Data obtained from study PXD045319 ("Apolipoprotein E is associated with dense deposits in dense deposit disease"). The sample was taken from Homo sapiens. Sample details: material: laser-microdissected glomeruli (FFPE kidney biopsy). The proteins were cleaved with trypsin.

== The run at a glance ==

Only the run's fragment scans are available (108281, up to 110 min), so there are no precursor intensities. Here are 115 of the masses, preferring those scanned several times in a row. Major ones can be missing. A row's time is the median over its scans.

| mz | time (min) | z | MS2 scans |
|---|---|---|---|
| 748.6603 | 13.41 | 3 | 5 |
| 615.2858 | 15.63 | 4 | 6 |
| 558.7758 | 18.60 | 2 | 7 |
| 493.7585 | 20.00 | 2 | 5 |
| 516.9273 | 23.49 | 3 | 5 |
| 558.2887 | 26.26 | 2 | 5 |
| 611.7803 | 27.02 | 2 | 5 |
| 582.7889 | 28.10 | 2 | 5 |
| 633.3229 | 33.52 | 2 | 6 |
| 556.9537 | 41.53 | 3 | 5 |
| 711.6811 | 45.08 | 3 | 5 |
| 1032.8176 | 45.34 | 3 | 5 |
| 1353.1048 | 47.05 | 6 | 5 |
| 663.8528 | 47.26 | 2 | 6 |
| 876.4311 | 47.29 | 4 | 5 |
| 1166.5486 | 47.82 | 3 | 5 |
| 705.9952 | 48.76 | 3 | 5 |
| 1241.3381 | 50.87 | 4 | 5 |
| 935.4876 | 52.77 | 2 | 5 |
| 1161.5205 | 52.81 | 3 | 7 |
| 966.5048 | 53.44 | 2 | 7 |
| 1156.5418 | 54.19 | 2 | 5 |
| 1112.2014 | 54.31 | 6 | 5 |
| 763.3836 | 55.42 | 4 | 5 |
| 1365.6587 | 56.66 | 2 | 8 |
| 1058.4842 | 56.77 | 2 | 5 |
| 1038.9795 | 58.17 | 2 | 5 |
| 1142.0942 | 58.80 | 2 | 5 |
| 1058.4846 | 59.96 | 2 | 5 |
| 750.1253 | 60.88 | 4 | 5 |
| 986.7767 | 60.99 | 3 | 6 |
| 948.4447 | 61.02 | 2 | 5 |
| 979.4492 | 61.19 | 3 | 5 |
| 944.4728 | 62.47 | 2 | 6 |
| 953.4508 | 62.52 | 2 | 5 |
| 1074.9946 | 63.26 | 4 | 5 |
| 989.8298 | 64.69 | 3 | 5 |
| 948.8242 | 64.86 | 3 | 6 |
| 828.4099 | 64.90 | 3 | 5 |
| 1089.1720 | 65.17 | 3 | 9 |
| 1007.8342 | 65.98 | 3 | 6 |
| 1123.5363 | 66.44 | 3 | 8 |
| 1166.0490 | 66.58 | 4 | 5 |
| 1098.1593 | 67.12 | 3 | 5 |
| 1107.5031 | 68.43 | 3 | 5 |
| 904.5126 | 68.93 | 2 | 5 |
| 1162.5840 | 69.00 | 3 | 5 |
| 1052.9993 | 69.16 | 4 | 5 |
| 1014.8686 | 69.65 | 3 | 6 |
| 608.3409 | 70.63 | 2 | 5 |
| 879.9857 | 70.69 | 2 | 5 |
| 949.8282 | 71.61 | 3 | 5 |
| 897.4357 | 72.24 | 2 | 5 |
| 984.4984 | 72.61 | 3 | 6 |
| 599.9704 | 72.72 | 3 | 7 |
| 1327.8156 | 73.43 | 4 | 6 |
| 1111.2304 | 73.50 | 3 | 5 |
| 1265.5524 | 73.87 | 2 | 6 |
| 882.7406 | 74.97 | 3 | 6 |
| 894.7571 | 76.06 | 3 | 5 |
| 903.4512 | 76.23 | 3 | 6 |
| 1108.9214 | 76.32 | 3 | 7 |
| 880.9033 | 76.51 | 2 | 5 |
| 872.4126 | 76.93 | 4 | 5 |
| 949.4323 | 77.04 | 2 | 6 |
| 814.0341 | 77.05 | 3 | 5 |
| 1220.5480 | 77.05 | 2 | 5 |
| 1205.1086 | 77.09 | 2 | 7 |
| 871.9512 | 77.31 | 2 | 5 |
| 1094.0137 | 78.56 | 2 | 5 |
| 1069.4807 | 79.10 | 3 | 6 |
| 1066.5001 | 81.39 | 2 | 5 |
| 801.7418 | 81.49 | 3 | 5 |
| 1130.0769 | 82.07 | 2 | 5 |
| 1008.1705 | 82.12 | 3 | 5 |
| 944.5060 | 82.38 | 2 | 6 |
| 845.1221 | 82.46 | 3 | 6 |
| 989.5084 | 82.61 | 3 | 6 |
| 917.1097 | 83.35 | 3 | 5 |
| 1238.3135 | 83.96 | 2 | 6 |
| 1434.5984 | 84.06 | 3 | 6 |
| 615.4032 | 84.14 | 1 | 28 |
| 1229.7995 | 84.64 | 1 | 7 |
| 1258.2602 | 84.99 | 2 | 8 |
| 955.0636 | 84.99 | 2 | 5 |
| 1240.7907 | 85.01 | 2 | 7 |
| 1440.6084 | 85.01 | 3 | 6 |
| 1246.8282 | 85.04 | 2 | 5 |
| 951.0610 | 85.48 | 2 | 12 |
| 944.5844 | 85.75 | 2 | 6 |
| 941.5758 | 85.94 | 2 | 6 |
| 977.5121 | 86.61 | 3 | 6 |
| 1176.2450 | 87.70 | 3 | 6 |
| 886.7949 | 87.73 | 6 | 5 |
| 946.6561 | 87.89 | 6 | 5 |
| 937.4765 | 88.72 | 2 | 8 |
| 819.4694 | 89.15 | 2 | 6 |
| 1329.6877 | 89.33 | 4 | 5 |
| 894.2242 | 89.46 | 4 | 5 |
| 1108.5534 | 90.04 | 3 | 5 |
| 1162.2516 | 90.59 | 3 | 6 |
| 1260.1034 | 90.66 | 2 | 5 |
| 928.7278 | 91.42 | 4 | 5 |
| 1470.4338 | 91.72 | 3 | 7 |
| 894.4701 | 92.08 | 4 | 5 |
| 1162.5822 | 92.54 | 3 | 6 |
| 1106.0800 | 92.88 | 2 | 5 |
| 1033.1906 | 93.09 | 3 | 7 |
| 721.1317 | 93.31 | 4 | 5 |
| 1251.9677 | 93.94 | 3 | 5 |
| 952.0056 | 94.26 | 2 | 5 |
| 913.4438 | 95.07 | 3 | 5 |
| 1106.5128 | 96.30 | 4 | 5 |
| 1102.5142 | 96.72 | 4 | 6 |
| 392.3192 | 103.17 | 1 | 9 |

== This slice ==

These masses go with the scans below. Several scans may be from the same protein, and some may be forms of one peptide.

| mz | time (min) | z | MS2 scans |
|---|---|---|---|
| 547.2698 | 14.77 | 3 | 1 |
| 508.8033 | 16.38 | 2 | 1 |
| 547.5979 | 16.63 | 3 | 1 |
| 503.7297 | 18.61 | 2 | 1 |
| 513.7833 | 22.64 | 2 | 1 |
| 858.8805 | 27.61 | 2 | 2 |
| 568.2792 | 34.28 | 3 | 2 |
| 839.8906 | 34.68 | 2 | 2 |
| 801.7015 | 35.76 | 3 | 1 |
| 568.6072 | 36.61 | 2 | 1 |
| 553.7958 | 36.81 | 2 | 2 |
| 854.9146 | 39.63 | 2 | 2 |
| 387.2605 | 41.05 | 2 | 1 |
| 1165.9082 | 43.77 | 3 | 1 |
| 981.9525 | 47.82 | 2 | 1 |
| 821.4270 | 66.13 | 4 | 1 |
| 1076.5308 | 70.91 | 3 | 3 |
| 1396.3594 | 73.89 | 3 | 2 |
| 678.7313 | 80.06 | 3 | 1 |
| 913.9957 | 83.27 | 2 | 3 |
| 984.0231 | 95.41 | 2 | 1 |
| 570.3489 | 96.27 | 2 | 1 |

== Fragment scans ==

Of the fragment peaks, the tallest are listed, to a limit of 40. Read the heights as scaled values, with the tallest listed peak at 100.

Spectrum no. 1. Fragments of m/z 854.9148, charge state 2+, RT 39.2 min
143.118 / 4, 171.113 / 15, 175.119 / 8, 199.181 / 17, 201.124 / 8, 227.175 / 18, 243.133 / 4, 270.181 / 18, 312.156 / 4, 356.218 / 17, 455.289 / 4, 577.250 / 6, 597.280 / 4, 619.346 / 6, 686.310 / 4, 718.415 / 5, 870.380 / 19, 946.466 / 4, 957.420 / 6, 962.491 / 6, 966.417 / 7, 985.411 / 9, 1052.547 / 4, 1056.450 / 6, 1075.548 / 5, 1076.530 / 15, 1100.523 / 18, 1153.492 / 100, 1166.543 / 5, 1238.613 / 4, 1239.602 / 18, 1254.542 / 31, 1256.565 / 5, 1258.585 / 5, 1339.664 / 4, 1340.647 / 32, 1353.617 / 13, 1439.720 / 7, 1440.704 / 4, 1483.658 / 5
Annotation:
y(1) +R 175.12
y(4) +YVC[Carbamidomethyl] 597.28
y(7) +SGE 870.38
y(8) +D 985.41
y(9) +A 1056.45
y(10) +P 1153.49
y(10) 2+ 577.25
y(11) +T 1254.54
y(12) +V 1353.62
b(2) +LL 227.18
b(3) +Q[Deamidated] 356.22
b(4) +V 455.29
b(12)-NH3 1258.59
a(2) 199.18
VT internal 201.12
LQ[Deamidated] internal 243.13
Likeliest peptide: LLQ[Deamidated]VTPADSGEYVC[Carbamidomethyl]R
How sure: very high
Other possibilities: n/a

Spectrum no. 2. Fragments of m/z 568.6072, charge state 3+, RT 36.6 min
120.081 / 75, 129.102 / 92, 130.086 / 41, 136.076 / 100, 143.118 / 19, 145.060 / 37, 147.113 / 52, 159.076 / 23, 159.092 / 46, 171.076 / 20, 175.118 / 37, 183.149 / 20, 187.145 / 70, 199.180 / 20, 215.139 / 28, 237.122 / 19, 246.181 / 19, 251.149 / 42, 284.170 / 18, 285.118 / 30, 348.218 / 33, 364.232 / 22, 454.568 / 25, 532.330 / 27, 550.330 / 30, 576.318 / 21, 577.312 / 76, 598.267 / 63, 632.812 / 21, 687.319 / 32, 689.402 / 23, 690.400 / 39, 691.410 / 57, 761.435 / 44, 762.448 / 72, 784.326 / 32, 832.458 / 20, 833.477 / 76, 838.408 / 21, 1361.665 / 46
Annotation: none made
Likeliest peptide: no confident match

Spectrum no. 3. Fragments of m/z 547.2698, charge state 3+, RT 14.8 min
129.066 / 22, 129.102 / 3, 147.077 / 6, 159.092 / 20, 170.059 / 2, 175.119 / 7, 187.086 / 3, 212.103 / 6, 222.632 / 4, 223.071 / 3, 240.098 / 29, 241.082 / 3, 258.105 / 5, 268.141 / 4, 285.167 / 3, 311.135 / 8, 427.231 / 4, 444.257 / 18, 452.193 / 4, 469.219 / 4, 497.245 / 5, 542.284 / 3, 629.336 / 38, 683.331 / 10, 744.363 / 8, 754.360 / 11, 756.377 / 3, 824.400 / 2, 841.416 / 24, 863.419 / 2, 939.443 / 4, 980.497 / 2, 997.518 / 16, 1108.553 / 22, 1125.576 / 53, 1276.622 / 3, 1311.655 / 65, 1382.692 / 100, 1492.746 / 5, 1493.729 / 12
Annotation:
y(1) +R 175.12
y(4) +PAT 444.26
y(4) 2+ 222.63
y(6) +GQ 629.34
y(7) +D 744.36
y(8) +P 841.42
y(9) +R 997.52
y(10) +Q 1125.58
y(11) +W 1311.66
y(12) +A 1382.69
b(2) +EQ 258.11
y(4)-NH3 427.23
y(9)-NH3 980.50
y(10)-NH3 1108.55
y(12)-NH3 2+ 683.33
y(13)-H2O 1492.75
y(13)-NH3 1493.73
b(2)-H2O 240.10
b(2)-NH3 241.08
b(3)-H2O 311.14
QR internal 285.17
QRPD internal 497.25
AWQR internal 542.28
W immonium 159.09
Likeliest peptide: EQAWQRPDGQPATR
How sure: very high
Other possibilities: n/a

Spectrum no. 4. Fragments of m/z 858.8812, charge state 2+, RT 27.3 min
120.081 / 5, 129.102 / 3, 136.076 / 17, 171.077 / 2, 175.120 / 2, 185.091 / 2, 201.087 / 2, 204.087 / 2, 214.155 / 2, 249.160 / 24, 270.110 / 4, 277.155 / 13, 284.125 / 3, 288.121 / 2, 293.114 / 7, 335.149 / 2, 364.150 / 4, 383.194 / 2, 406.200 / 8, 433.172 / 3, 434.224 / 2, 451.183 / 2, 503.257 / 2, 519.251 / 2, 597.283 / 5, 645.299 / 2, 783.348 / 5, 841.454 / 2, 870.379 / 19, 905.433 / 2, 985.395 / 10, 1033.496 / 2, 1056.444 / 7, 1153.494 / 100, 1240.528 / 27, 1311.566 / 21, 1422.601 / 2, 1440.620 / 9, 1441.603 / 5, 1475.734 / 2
Annotation:
y(1) +R 175.12
y(2) +C[Carbamidomethyl] 335.15
y(3) +V 434.22
y(4) +Y 597.28
y(6) +GE 783.35
y(7) +S 870.38
y(9) +AD 1056.44
y(10) +P 1153.49
y(11) +S 1240.53
y(12) +A 1311.57
y(13) +Q[Deamidated] 1440.62
b(2) +LY 277.16
b(3) +Q[Deamidated] 406.20
y(13)-H2O 1422.60
a(2) 249.16
SP internal 185.09
Q[Deamidated]A internal 201.09
Q[Deamidated]AS-H2O internal 270.11
PAD internal 284.13
Q[Deamidated]AS internal 288.12
YQ[Deamidated] internal 293.11
YQ[Deamidated]A internal 364.15
YQ[Deamidated]AS internal 451.18
Y immonium 136.08
Likeliest peptide: LYQ[Deamidated]ASPADSGEYVC[Carbamidomethyl]R
How sure: very high
Other possibilities: n/a

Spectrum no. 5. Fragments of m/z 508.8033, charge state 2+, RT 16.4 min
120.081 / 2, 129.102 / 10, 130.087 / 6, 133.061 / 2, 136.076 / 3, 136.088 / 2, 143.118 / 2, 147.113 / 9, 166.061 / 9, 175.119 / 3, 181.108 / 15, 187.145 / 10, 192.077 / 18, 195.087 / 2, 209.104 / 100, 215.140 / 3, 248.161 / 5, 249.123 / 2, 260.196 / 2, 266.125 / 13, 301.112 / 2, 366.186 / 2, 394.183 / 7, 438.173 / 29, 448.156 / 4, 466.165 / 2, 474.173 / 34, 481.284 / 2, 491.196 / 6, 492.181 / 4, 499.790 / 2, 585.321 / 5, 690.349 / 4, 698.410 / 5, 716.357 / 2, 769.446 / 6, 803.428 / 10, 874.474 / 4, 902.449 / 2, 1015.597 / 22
Annotation:
y(1) +K 147.11
y(2) +T 248.16
b(5) 585.32
b(6) +L 698.41
b(7) +A 769.45
y(1)-H2O 129.10
y(1)-NH3 130.09
Likeliest peptide: K[Methyl]ALEELATK
How sure: very low
Other possibilities: n/a

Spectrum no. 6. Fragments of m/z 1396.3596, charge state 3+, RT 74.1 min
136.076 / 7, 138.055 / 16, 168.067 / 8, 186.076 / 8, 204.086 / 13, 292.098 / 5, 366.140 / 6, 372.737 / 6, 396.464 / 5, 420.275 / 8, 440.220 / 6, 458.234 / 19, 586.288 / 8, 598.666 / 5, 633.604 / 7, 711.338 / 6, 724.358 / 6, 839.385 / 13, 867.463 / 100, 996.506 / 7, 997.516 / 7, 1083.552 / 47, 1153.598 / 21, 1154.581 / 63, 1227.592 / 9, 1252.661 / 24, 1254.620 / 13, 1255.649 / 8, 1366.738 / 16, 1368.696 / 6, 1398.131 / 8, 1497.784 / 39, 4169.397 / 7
Annotation:
y(4) 458.23
y(5) +Q 586.29
y(8) +PAL 867.46
y(9) +Q[Deamidated] 996.51
y(10) +S 1083.55
y(11) +A 1154.58
y(13) +LV 1366.74
y(14) +M 1497.78
y(4)-H2O 440.22
b(6)-H2O 711.34
b(8)-H2O 839.39
Y immonium 136.08
y(9) iso1 997.52
Likeliest peptide: YTLSYTAGPQGSPLSDPDVQITGNNIMLVASQ[Deamidated]PALQGPER
How sure: low
Other possibilities: n/a

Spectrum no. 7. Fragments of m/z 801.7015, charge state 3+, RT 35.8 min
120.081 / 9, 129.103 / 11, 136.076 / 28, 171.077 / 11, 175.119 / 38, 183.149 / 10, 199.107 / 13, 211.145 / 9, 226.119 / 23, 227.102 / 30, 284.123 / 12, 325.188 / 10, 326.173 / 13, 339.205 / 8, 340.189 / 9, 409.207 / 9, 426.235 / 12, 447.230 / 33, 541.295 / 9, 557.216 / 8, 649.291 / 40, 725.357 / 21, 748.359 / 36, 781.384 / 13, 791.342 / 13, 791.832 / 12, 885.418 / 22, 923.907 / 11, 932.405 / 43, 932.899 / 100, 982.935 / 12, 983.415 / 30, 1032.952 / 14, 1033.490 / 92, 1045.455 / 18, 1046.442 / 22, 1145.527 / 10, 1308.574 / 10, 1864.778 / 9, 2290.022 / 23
Annotation: none made
Likeliest peptide: no confident match

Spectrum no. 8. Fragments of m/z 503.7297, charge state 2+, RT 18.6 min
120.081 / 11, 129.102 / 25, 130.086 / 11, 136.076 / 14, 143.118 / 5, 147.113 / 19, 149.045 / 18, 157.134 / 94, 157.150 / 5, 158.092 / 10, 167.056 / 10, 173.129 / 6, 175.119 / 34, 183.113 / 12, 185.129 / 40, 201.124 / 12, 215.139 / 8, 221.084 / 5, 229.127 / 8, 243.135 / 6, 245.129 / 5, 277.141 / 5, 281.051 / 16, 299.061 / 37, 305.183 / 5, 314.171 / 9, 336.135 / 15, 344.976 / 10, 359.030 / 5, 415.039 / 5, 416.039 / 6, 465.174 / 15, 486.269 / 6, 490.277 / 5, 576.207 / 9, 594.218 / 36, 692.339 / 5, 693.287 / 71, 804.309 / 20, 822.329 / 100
Annotation: none made
Likeliest peptide: no reliable match

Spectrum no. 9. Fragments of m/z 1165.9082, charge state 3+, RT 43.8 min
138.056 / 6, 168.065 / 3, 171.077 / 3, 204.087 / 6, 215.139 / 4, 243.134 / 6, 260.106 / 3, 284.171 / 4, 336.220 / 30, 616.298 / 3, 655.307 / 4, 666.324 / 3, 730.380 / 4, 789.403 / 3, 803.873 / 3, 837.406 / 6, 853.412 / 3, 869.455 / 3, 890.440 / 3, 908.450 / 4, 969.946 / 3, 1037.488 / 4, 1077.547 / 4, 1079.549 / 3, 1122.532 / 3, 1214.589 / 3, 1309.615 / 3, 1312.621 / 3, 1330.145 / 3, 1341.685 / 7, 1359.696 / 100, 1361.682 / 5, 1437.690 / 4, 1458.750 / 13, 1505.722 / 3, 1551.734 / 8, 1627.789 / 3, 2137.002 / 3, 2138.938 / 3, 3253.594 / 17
Annotation:
y(2) +HK 284.17
y(7) 869.46
y(9) +AH 1077.55
y(12) +PGQ 1359.70
y(13) +V 1458.75
y(24) 2+ 1330.15
y(30) 3253.59
b(2) +IE 243.13
b(8) 837.41
b(9) +A 908.45
b(10) +E 1037.49
b(15) 1551.73
b(18) 2+ +LNC[Carbamidomethyl] 969.95
b(20) +VV 2137.00
y(12)-H2O 1341.69
b(9)-H2O 890.44
a(2) 215.14
C[Carbamidomethyl]V internal 260.11
Likeliest peptide: IEPSSSHVAEGQTLDLNC[Carbamidomethyl]VVPGQAHAQVTWHK
How sure: high
Other possibilities: n/a

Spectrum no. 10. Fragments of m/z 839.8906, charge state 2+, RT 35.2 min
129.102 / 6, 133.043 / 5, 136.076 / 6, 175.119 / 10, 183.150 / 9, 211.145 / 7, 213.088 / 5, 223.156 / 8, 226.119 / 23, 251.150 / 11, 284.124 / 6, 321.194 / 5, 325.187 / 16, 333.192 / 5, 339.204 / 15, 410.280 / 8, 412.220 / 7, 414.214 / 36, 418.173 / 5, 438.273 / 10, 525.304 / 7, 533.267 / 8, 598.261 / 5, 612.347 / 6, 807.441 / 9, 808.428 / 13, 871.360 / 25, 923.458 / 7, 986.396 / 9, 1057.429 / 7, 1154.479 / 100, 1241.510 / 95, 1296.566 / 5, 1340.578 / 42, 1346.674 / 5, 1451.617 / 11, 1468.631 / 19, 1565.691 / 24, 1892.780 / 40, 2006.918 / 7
Annotation: none made
Likeliest peptide: no confident match

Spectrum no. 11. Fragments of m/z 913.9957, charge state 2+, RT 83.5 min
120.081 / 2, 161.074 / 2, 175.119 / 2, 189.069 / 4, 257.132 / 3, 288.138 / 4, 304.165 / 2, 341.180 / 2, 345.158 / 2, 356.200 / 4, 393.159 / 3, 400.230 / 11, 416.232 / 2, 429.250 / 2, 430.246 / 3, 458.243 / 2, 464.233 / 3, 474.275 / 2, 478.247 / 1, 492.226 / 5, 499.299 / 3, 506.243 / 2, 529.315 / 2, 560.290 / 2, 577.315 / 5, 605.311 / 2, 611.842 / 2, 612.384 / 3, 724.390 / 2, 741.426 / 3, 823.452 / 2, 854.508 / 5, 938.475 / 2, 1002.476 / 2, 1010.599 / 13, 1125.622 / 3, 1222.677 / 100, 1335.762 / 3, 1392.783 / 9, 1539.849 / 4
Annotation:
y(1) +R 175.12
y(3) +PQ 400.23
y(4) +V 499.30
y(5) +L 612.38
y(6) +E 741.43
y(7) +L 854.51
y(9) +GV 1010.60
y(10) +D 1125.62
y(11) +P 1222.68
y(11) 2+ 611.84
y(12) +I 1335.76
y(13) +G 1392.78
y(14) +F 1539.85
b(2) +GM 189.07
b(3) +V 288.14
b(5) +FG 492.23
b(6) +I 605.31
a(2) 161.07
a(5) 464.23
a(6) 577.32
VFG internal 304.17
F immonium 120.08
Likeliest peptide: GMVFGIPDGVLELVPQR
How sure: very high
Other possibilities: n/a

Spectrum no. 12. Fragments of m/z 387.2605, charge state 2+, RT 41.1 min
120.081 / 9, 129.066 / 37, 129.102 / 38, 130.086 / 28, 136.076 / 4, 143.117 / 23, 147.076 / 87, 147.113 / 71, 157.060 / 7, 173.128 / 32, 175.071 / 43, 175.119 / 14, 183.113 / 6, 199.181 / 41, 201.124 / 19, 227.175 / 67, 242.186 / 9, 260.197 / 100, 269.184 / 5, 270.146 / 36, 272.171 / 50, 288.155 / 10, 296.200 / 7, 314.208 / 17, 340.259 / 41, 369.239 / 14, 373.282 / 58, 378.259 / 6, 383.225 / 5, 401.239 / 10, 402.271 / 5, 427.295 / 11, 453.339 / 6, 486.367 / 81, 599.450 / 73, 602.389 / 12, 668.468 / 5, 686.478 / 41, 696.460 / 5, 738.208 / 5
Annotation:
y(1) +K 147.11
y(2) +L 260.20
y(3) +I 373.28
y(4) +I 486.37
y(5) +L 599.45
y(6) +S 686.48
b(2) +SS 175.07
b(3) +L 288.16
b(4) +I 401.24
y(1)-H2O 129.10
y(1)-NH3 130.09
y(2)-H2O 242.19
y(6)-H2O 668.47
b(2)-H2O 157.06
b(3)-H2O 270.15
b(4)-H2O 383.23
a(2) 147.08
precursor-H2O 2+ 378.26
SL-CO internal 173.13
SL-H2O internal 183.11
LI-CO internal 199.18
SL internal 201.12
LI internal 227.18
SLI internal 314.21
LII internal 340.26
SLII internal 427.30
Likeliest peptide: SSLIILK
How sure: low
Other possibilities: SSILIIK, very low

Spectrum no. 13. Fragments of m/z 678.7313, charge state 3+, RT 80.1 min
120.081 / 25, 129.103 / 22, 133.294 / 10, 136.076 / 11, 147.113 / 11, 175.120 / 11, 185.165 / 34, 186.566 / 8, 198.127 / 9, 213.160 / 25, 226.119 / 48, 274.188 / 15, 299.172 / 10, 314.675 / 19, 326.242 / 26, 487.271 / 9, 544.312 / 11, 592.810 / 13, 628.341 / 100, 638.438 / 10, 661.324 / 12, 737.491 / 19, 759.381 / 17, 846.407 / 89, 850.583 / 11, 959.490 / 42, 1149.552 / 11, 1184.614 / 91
Annotation:
y(1) +R 175.12
y(2) +V 274.19
y(5) +PQE 628.34
y(5) 2+ 314.68
y(6) +M 759.38
y(7) +S 846.41
y(8) +I 959.49
y(10) +PQ 1184.61
y(10) 2+ 592.81
b(2) +VL 213.16
b(3) +L 326.24
b(7) 737.49
b(8) +L 850.58
a(2) 185.17
PQ internal 226.12
VQA internal 299.17
Likeliest peptide: VLLLVQALPQISMPQEVR
How sure: very high
Other possibilities: n/a

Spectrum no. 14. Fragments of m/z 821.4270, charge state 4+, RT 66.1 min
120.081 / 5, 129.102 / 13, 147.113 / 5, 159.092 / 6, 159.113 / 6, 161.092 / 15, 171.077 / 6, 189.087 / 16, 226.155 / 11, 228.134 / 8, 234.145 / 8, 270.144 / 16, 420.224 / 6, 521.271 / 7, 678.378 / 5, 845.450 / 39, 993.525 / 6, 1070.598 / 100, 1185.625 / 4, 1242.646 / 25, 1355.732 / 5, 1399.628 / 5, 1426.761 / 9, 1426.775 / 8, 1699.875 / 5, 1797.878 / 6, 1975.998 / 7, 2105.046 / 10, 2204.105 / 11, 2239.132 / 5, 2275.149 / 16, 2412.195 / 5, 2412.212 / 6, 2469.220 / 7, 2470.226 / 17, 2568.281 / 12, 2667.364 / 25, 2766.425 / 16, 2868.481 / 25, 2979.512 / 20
Annotation:
y(1) +K 147.11
y(2) +S 234.15
y(3) +W 420.22
y(4) +T 521.27
y(7) +PQV 845.45
y(9) +PK 1070.60
y(10) +D 1185.63
y(11) +G 1242.65
y(12) +L 1355.73
y(13) +A 1426.78
y(15) +C[Carbamidomethyl]L 1699.88
y(17) +FE 1976.00
y(18) +E 2105.05
y(19) +V 2204.11
y(20) +A 2275.15
y(21) +H 2412.20
y(22) +G 2469.22
y(23) +V 2568.28
y(24) +V 2667.36
y(25) +V 2766.43
b(2) +TS 189.09
y(1)-H2O 129.10
b(2)-H2O 171.08
b(3)-H2O 270.14
a(2) 161.09
PK internal 226.16
VQ internal 228.13
F immonium 120.08
W immonium 159.09
y(22) iso1 2470.23
Likeliest peptide: TSVQTVVVGHAVEFEC[Carbamidomethyl]LALGDPKPQVTWSK
How sure: very high
Other possibilities: n/a

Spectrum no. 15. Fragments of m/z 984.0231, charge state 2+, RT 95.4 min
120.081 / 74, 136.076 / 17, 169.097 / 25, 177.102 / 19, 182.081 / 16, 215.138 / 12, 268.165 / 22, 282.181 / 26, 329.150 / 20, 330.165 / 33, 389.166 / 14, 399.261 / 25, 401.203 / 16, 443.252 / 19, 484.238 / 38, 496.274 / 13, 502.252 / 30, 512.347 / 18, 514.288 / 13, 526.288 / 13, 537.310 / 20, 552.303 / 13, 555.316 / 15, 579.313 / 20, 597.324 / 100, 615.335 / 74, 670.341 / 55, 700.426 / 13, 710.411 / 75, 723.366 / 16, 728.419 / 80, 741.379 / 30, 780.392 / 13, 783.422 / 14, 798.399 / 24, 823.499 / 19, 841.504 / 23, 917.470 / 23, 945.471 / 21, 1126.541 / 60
Annotation:
y(1) +Y 182.08
y(2) +F 329.15
y(11) 1126.54
b(3) +TDI 330.17
b(4) +A 401.20
b(5) +T 502.25
b(6) +L 615.34
b(7) +L 728.42
b(8) +I 841.50
b(5)-H2O 484.24
b(6)-H2O 597.32
b(7)-H2O 710.41
b(8)-H2O 823.50
a(7) 700.43
PA internal 169.10
TL internal 215.14
IPA internal 282.18
TTAD internal 389.17
IATL internal 399.26
PAITTA internal 555.32
F immonium 120.08
Y immonium 136.08
Likeliest peptide: TDIATLLIPAITTADAGFY
How sure: high
Other possibilities: n/a

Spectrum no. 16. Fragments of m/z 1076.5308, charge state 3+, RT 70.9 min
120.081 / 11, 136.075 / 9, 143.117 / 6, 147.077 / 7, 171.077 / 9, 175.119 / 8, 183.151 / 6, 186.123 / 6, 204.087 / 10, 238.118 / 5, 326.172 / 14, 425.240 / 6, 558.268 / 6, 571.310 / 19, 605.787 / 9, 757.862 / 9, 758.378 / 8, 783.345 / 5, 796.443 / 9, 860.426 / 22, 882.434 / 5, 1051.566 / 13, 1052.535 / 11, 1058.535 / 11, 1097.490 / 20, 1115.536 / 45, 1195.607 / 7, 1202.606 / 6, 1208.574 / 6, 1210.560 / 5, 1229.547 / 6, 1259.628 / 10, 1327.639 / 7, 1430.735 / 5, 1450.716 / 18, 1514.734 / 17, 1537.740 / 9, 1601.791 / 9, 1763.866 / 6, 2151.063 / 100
Annotation:
y(1) +R 175.12
y(8) 860.43
y(11) +PSA 1115.54
y(11) 2+ 558.27
y(12) +S 1202.61
y(13) +G 1259.63
y(16) +PSA 1514.73
y(16) 2+ 757.86
b(13) 1327.64
b(11)-H2O 1097.49
b(12)-H2O 1210.56
Likeliest peptide: AN[Deamidated]N[Deamidated]NIDALEASIVISVSPSAGSPSAP[Oxidation]GSSMPIR
How sure: very low
Other possibilities: AN[Deamidated]NN[Deamidated]IDALEASIVISVSPSAGSPSAPGSSM[Oxidation]PIR, very low; AN[Deamidated]N[Deamidated]NIDALEASIVISVSPSAGSPSAPGSSM[Oxidation]PIR, very low; ANN[Deamidated]N[Deamidated]IDALEASIVISVSPSAGSPSAPGSSM[Oxidation]PIR, very low

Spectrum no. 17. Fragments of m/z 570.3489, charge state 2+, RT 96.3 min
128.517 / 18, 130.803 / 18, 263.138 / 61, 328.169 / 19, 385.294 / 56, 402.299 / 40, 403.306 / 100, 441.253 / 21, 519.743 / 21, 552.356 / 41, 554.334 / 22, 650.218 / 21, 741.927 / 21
Annotation:
b(3) +NGR 328.17
b(4) +I 441.25
b(5) +L 554.33
Likeliest peptide: NGRILKPQGR via the M+1 peak
How sure: low
Other possibilities: n/a

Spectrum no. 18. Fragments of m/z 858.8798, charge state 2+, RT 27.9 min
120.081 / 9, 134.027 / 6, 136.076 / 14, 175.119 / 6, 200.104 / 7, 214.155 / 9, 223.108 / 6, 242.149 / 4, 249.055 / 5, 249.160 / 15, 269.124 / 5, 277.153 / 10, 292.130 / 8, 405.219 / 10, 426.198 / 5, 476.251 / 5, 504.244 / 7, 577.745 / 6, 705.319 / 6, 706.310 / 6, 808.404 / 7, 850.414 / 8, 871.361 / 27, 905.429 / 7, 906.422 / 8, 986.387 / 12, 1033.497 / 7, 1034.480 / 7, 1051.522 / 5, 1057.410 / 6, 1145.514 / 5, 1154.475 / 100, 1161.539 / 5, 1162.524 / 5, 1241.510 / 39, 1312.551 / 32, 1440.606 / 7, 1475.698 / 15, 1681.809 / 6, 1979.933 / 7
Annotation: none made
Likeliest peptide: no reliable match

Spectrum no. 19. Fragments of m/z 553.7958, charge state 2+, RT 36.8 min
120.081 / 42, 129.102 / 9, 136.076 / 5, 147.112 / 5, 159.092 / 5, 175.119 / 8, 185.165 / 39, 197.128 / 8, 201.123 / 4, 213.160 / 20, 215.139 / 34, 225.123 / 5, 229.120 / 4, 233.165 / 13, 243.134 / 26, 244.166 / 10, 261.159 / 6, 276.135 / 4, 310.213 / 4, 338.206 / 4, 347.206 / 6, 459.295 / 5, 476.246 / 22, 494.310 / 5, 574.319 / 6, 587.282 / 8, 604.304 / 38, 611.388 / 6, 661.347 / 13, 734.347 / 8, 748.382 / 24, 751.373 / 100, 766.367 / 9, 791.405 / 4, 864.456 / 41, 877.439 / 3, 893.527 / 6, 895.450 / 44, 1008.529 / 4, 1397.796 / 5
Annotation:
y(1) +R 175.12
y(3) +TA 347.21
y(4) +E 476.25
y(5) +Q 604.30
y(6) +F 751.37
y(7) +I 864.46
b(2) +EL 243.13
y(5)-NH3 587.28
y(6)-NH3 734.35
b(2)-H2O 225.12
b(3)-H2O 338.21
a(2) 215.14
IF-CO internal 233.17
IF internal 261.16
FQ internal 276.14
F immonium 120.08
Likeliest peptide: ELIFQETAR
How sure: very high
Other possibilities: n/a

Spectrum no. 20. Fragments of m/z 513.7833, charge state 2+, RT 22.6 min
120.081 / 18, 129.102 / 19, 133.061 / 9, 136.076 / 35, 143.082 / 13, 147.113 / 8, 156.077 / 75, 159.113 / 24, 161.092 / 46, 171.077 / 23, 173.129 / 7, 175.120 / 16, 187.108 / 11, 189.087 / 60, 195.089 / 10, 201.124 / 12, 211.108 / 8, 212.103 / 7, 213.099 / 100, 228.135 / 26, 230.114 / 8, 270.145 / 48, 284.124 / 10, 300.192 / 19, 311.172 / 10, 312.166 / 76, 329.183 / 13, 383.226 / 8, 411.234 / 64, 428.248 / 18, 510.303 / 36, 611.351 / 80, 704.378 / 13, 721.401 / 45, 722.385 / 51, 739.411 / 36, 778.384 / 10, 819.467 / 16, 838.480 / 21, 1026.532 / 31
Compared with scan 14, this peptide measures about 2256.13 Da lighter. The peaks in common include that scan's b(2). Moved by the same mass: that scan's y(22) to 213.10 (y(2) here), y(24) to 411.23 (y(4) here), y(25) to 510.30 (y(5) here).
Annotation:
y(1) +H 156.08
y(2) +G 213.10
y(3) +V 312.17
y(4) +V 411.23
y(5) +V 510.30
y(6) +T 611.35
y(7) +Q 739.41
y(8) +V 838.48
b(2) +TS 189.09
y(2)-H2O 195.09
y(7)-H2O 721.40
y(7)-NH3 722.39
b(2)-H2O 171.08
b(3)-H2O 270.15
a(2) 161.09
SV-CO internal 159.11
TV-CO internal 173.13
SV internal 187.11
TV internal 201.12
QT-H2O internal 212.10
VQ internal 228.14
QT internal 230.11
TVV internal 300.19
VQT-H2O internal 311.17
VQT internal 329.18
VQTV internal 428.25
Likeliest peptide: TSVQTVVVGH
How sure: very high
Other possibilities: n/a

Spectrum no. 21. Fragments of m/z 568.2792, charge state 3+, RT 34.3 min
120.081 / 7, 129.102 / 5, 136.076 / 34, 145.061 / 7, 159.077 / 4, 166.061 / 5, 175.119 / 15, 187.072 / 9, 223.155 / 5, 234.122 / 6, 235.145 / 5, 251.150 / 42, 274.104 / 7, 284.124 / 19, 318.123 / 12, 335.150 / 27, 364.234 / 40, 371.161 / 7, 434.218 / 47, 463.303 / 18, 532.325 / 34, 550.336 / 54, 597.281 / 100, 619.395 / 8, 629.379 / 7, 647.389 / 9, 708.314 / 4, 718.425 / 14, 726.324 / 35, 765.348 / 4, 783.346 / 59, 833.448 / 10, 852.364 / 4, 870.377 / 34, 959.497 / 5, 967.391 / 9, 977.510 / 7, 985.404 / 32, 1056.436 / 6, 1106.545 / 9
Annotation:
y(1) +R 175.12
y(2) +C[Carbamidomethyl] 335.15
y(3) +V 434.22
y(4) +Y 597.28
y(5) +E 726.32
y(6) +G 783.35
y(7) +S 870.38
y(8) +D 985.40
y(9) +A 1056.44
b(2) +LH 251.15
b(3) +L 364.23
b(4) +V 463.30
b(5) +S 550.34
b(6) +P 647.39
b(7) +A 718.43
b(8) +D 833.45
b(10) +SG 977.51
b(11) +E 1106.55
y(2)-NH3 318.12
y(5)-H2O 708.31
y(7)-H2O 852.36
y(8)-H2O 967.39
b(5)-H2O 532.33
b(6)-H2O 629.38
b(10)-H2O 959.50
a(2) 223.16
a(6) 619.40
SG internal 145.06
AD-CO internal 159.08
AD internal 187.07
ADS internal 274.10
PAD internal 284.12
Y immonium 136.08
Likeliest peptide: LHLVSPADSGEYVC[Carbamidomethyl]R
How sure: very high
Other possibilities: n/a

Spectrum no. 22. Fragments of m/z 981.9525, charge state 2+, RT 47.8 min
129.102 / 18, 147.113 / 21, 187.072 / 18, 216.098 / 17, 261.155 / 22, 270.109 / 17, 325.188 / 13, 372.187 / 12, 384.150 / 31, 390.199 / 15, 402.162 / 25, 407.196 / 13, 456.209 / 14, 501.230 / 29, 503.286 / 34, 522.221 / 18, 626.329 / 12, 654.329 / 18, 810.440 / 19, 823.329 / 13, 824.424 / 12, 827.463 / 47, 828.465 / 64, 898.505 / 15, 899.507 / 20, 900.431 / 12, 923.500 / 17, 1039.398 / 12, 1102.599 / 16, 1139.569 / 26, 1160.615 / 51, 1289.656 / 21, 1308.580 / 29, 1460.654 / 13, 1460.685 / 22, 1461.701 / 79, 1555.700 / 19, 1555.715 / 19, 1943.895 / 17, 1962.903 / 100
Annotation:
y(1) +K 147.11
y(2) +N 261.16
y(3) +E 390.20
y(4) +L 503.29
y(12) 1289.66
y(14) +GD 1461.70
b(2) +DA 187.07
b(4) +TN 402.16
b(5) +V 501.23
y(1)-H2O 129.10
y(3)-H2O 372.19
y(7)-H2O 810.44
b(3)-H2O 270.11
b(4)-H2O 384.15
b(16)-NH3 1555.70
TN internal 216.10
Likeliest peptide: DATNVGDEGGFAPN[Deamidated]ILENK via the M+1 peak
How sure: moderate
Other possibilities: n/a

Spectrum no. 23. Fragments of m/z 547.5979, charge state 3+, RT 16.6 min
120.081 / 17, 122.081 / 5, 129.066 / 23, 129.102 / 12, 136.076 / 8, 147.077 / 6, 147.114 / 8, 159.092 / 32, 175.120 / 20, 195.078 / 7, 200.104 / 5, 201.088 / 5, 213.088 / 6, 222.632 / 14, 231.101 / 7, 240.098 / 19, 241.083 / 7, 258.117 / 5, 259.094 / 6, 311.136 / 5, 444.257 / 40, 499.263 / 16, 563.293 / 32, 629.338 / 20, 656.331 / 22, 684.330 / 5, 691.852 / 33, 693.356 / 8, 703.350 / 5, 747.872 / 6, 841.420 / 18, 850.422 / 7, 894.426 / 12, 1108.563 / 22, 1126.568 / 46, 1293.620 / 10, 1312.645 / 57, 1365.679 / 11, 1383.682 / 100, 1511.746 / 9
Against scan 3, the neutral mass is about 0.98 Da heavier. Recurring here: scan 3's y(1), y(4), y(4) 2+, y(6) and y(8). Moved by the same mass: scan 3's b(2) to 259.09.
Annotation:
y(1) +R 175.12
y(4) +PAT 444.26
y(4) 2+ 222.63
y(6) +GQ 629.34
y(8) +PD 841.42
y(9) 2+ +R 499.26
y(10) 2+ +Q 563.29
y(11) 2+ +W 656.33
y(12) 2+ +A 691.85
y(13) +Q[Deamidated] 1511.75
b(2) +EQ[Deamidated] 259.09
y(12)-NH3 1365.68
b(2)-H2O 241.08
a(2) 231.10
Q[Deamidated]A internal 201.09
PD internal 213.09
W immonium 159.09
Likeliest peptide: EQ[Deamidated]AWQRPDGQPATR
How sure: high
Other possibilities: n/a

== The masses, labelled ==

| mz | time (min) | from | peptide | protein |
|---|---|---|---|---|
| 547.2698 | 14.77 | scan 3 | EQAWQRPDGQPATR | HSPG2 |
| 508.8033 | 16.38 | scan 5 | K[Methyl]ALEELATK (only a guess) | TPPP3, if the peptide is right |
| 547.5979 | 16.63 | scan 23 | EQ[Deamidated]AWQRPDGQPATR | HSPG2 |
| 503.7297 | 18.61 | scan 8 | unknown | - |
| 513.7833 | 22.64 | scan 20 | TSVQTVVVGH | HSPG2 |
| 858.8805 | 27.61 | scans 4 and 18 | LYQ[Deamidated]ASPADSGEYVC[Carbamidomethyl]R | HSPG2 |
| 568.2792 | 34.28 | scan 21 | LHLVSPADSGEYVC[Carbamidomethyl]R | HSPG2 |
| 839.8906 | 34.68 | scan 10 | unknown | - |
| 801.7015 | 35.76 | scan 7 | unknown | - |
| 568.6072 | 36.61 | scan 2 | unknown | - |
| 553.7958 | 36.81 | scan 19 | ELIFQETAR | MAPK3 |
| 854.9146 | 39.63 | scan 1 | LLQ[Deamidated]VTPADSGEYVC[Carbamidomethyl]R | HSPG2 |
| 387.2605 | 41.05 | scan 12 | SSLIILK (I or L uncertain) | TTN (or a close relative) |
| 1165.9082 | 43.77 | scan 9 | IEPSSSHVAEGQTLDLNC[Carbamidomethyl]VVPGQAHAQVTWHK | HSPG2 |
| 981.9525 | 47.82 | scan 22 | DATNVGDEGGFAPN[Deamidated]ILENK via the M+1 peak (uncertain) | ENO1, if the peptide is right |
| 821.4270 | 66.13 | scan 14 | TSVQTVVVGHAVEFEC[Carbamidomethyl]LALGDPKPQVTWSK | HSPG2 |
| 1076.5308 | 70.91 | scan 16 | AN[Deamidated]N[Deamidated]NIDALEASIVISVSPSAGSPSAP[Oxidation]GSSMPIR (only a guess) | HSPG2, if the peptide is right |
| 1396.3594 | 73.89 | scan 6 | YTLSYTAGPQGSPLSDPDVQITGNNIMLVASQ[Deamidated]PALQGPER (uncertain) | HSPG2, if the peptide is right |
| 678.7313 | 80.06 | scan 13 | VLLLVQALPQISMPQEVR | HSPG2 |
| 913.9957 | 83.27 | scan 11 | GMVFGIPDGVLELVPQR | HSPG2 |
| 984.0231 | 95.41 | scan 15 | TDIATLLIPAITTADAGFY | HSPG2 |
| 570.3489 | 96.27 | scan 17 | NGRILKPQGR via the M+1 peak (only a guess) | TTN, if the peptide is right |

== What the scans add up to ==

- Scans 1, 3, 4, 9, 11, 13, 14, 15, 20, 21 and 23: 10 peptides of Basement membrane-specific heparan sulfate proteoglycan core protein (HSPG2, P98160). These scans cover residues 486-502, 1061-1074, 2005-2023, 2156-2187, 2394-2408, 2490-2504, 2978-2992, 3495-3524 and 3568-3585 of its 4391 residues. Scans 6 and 16 may belong here too.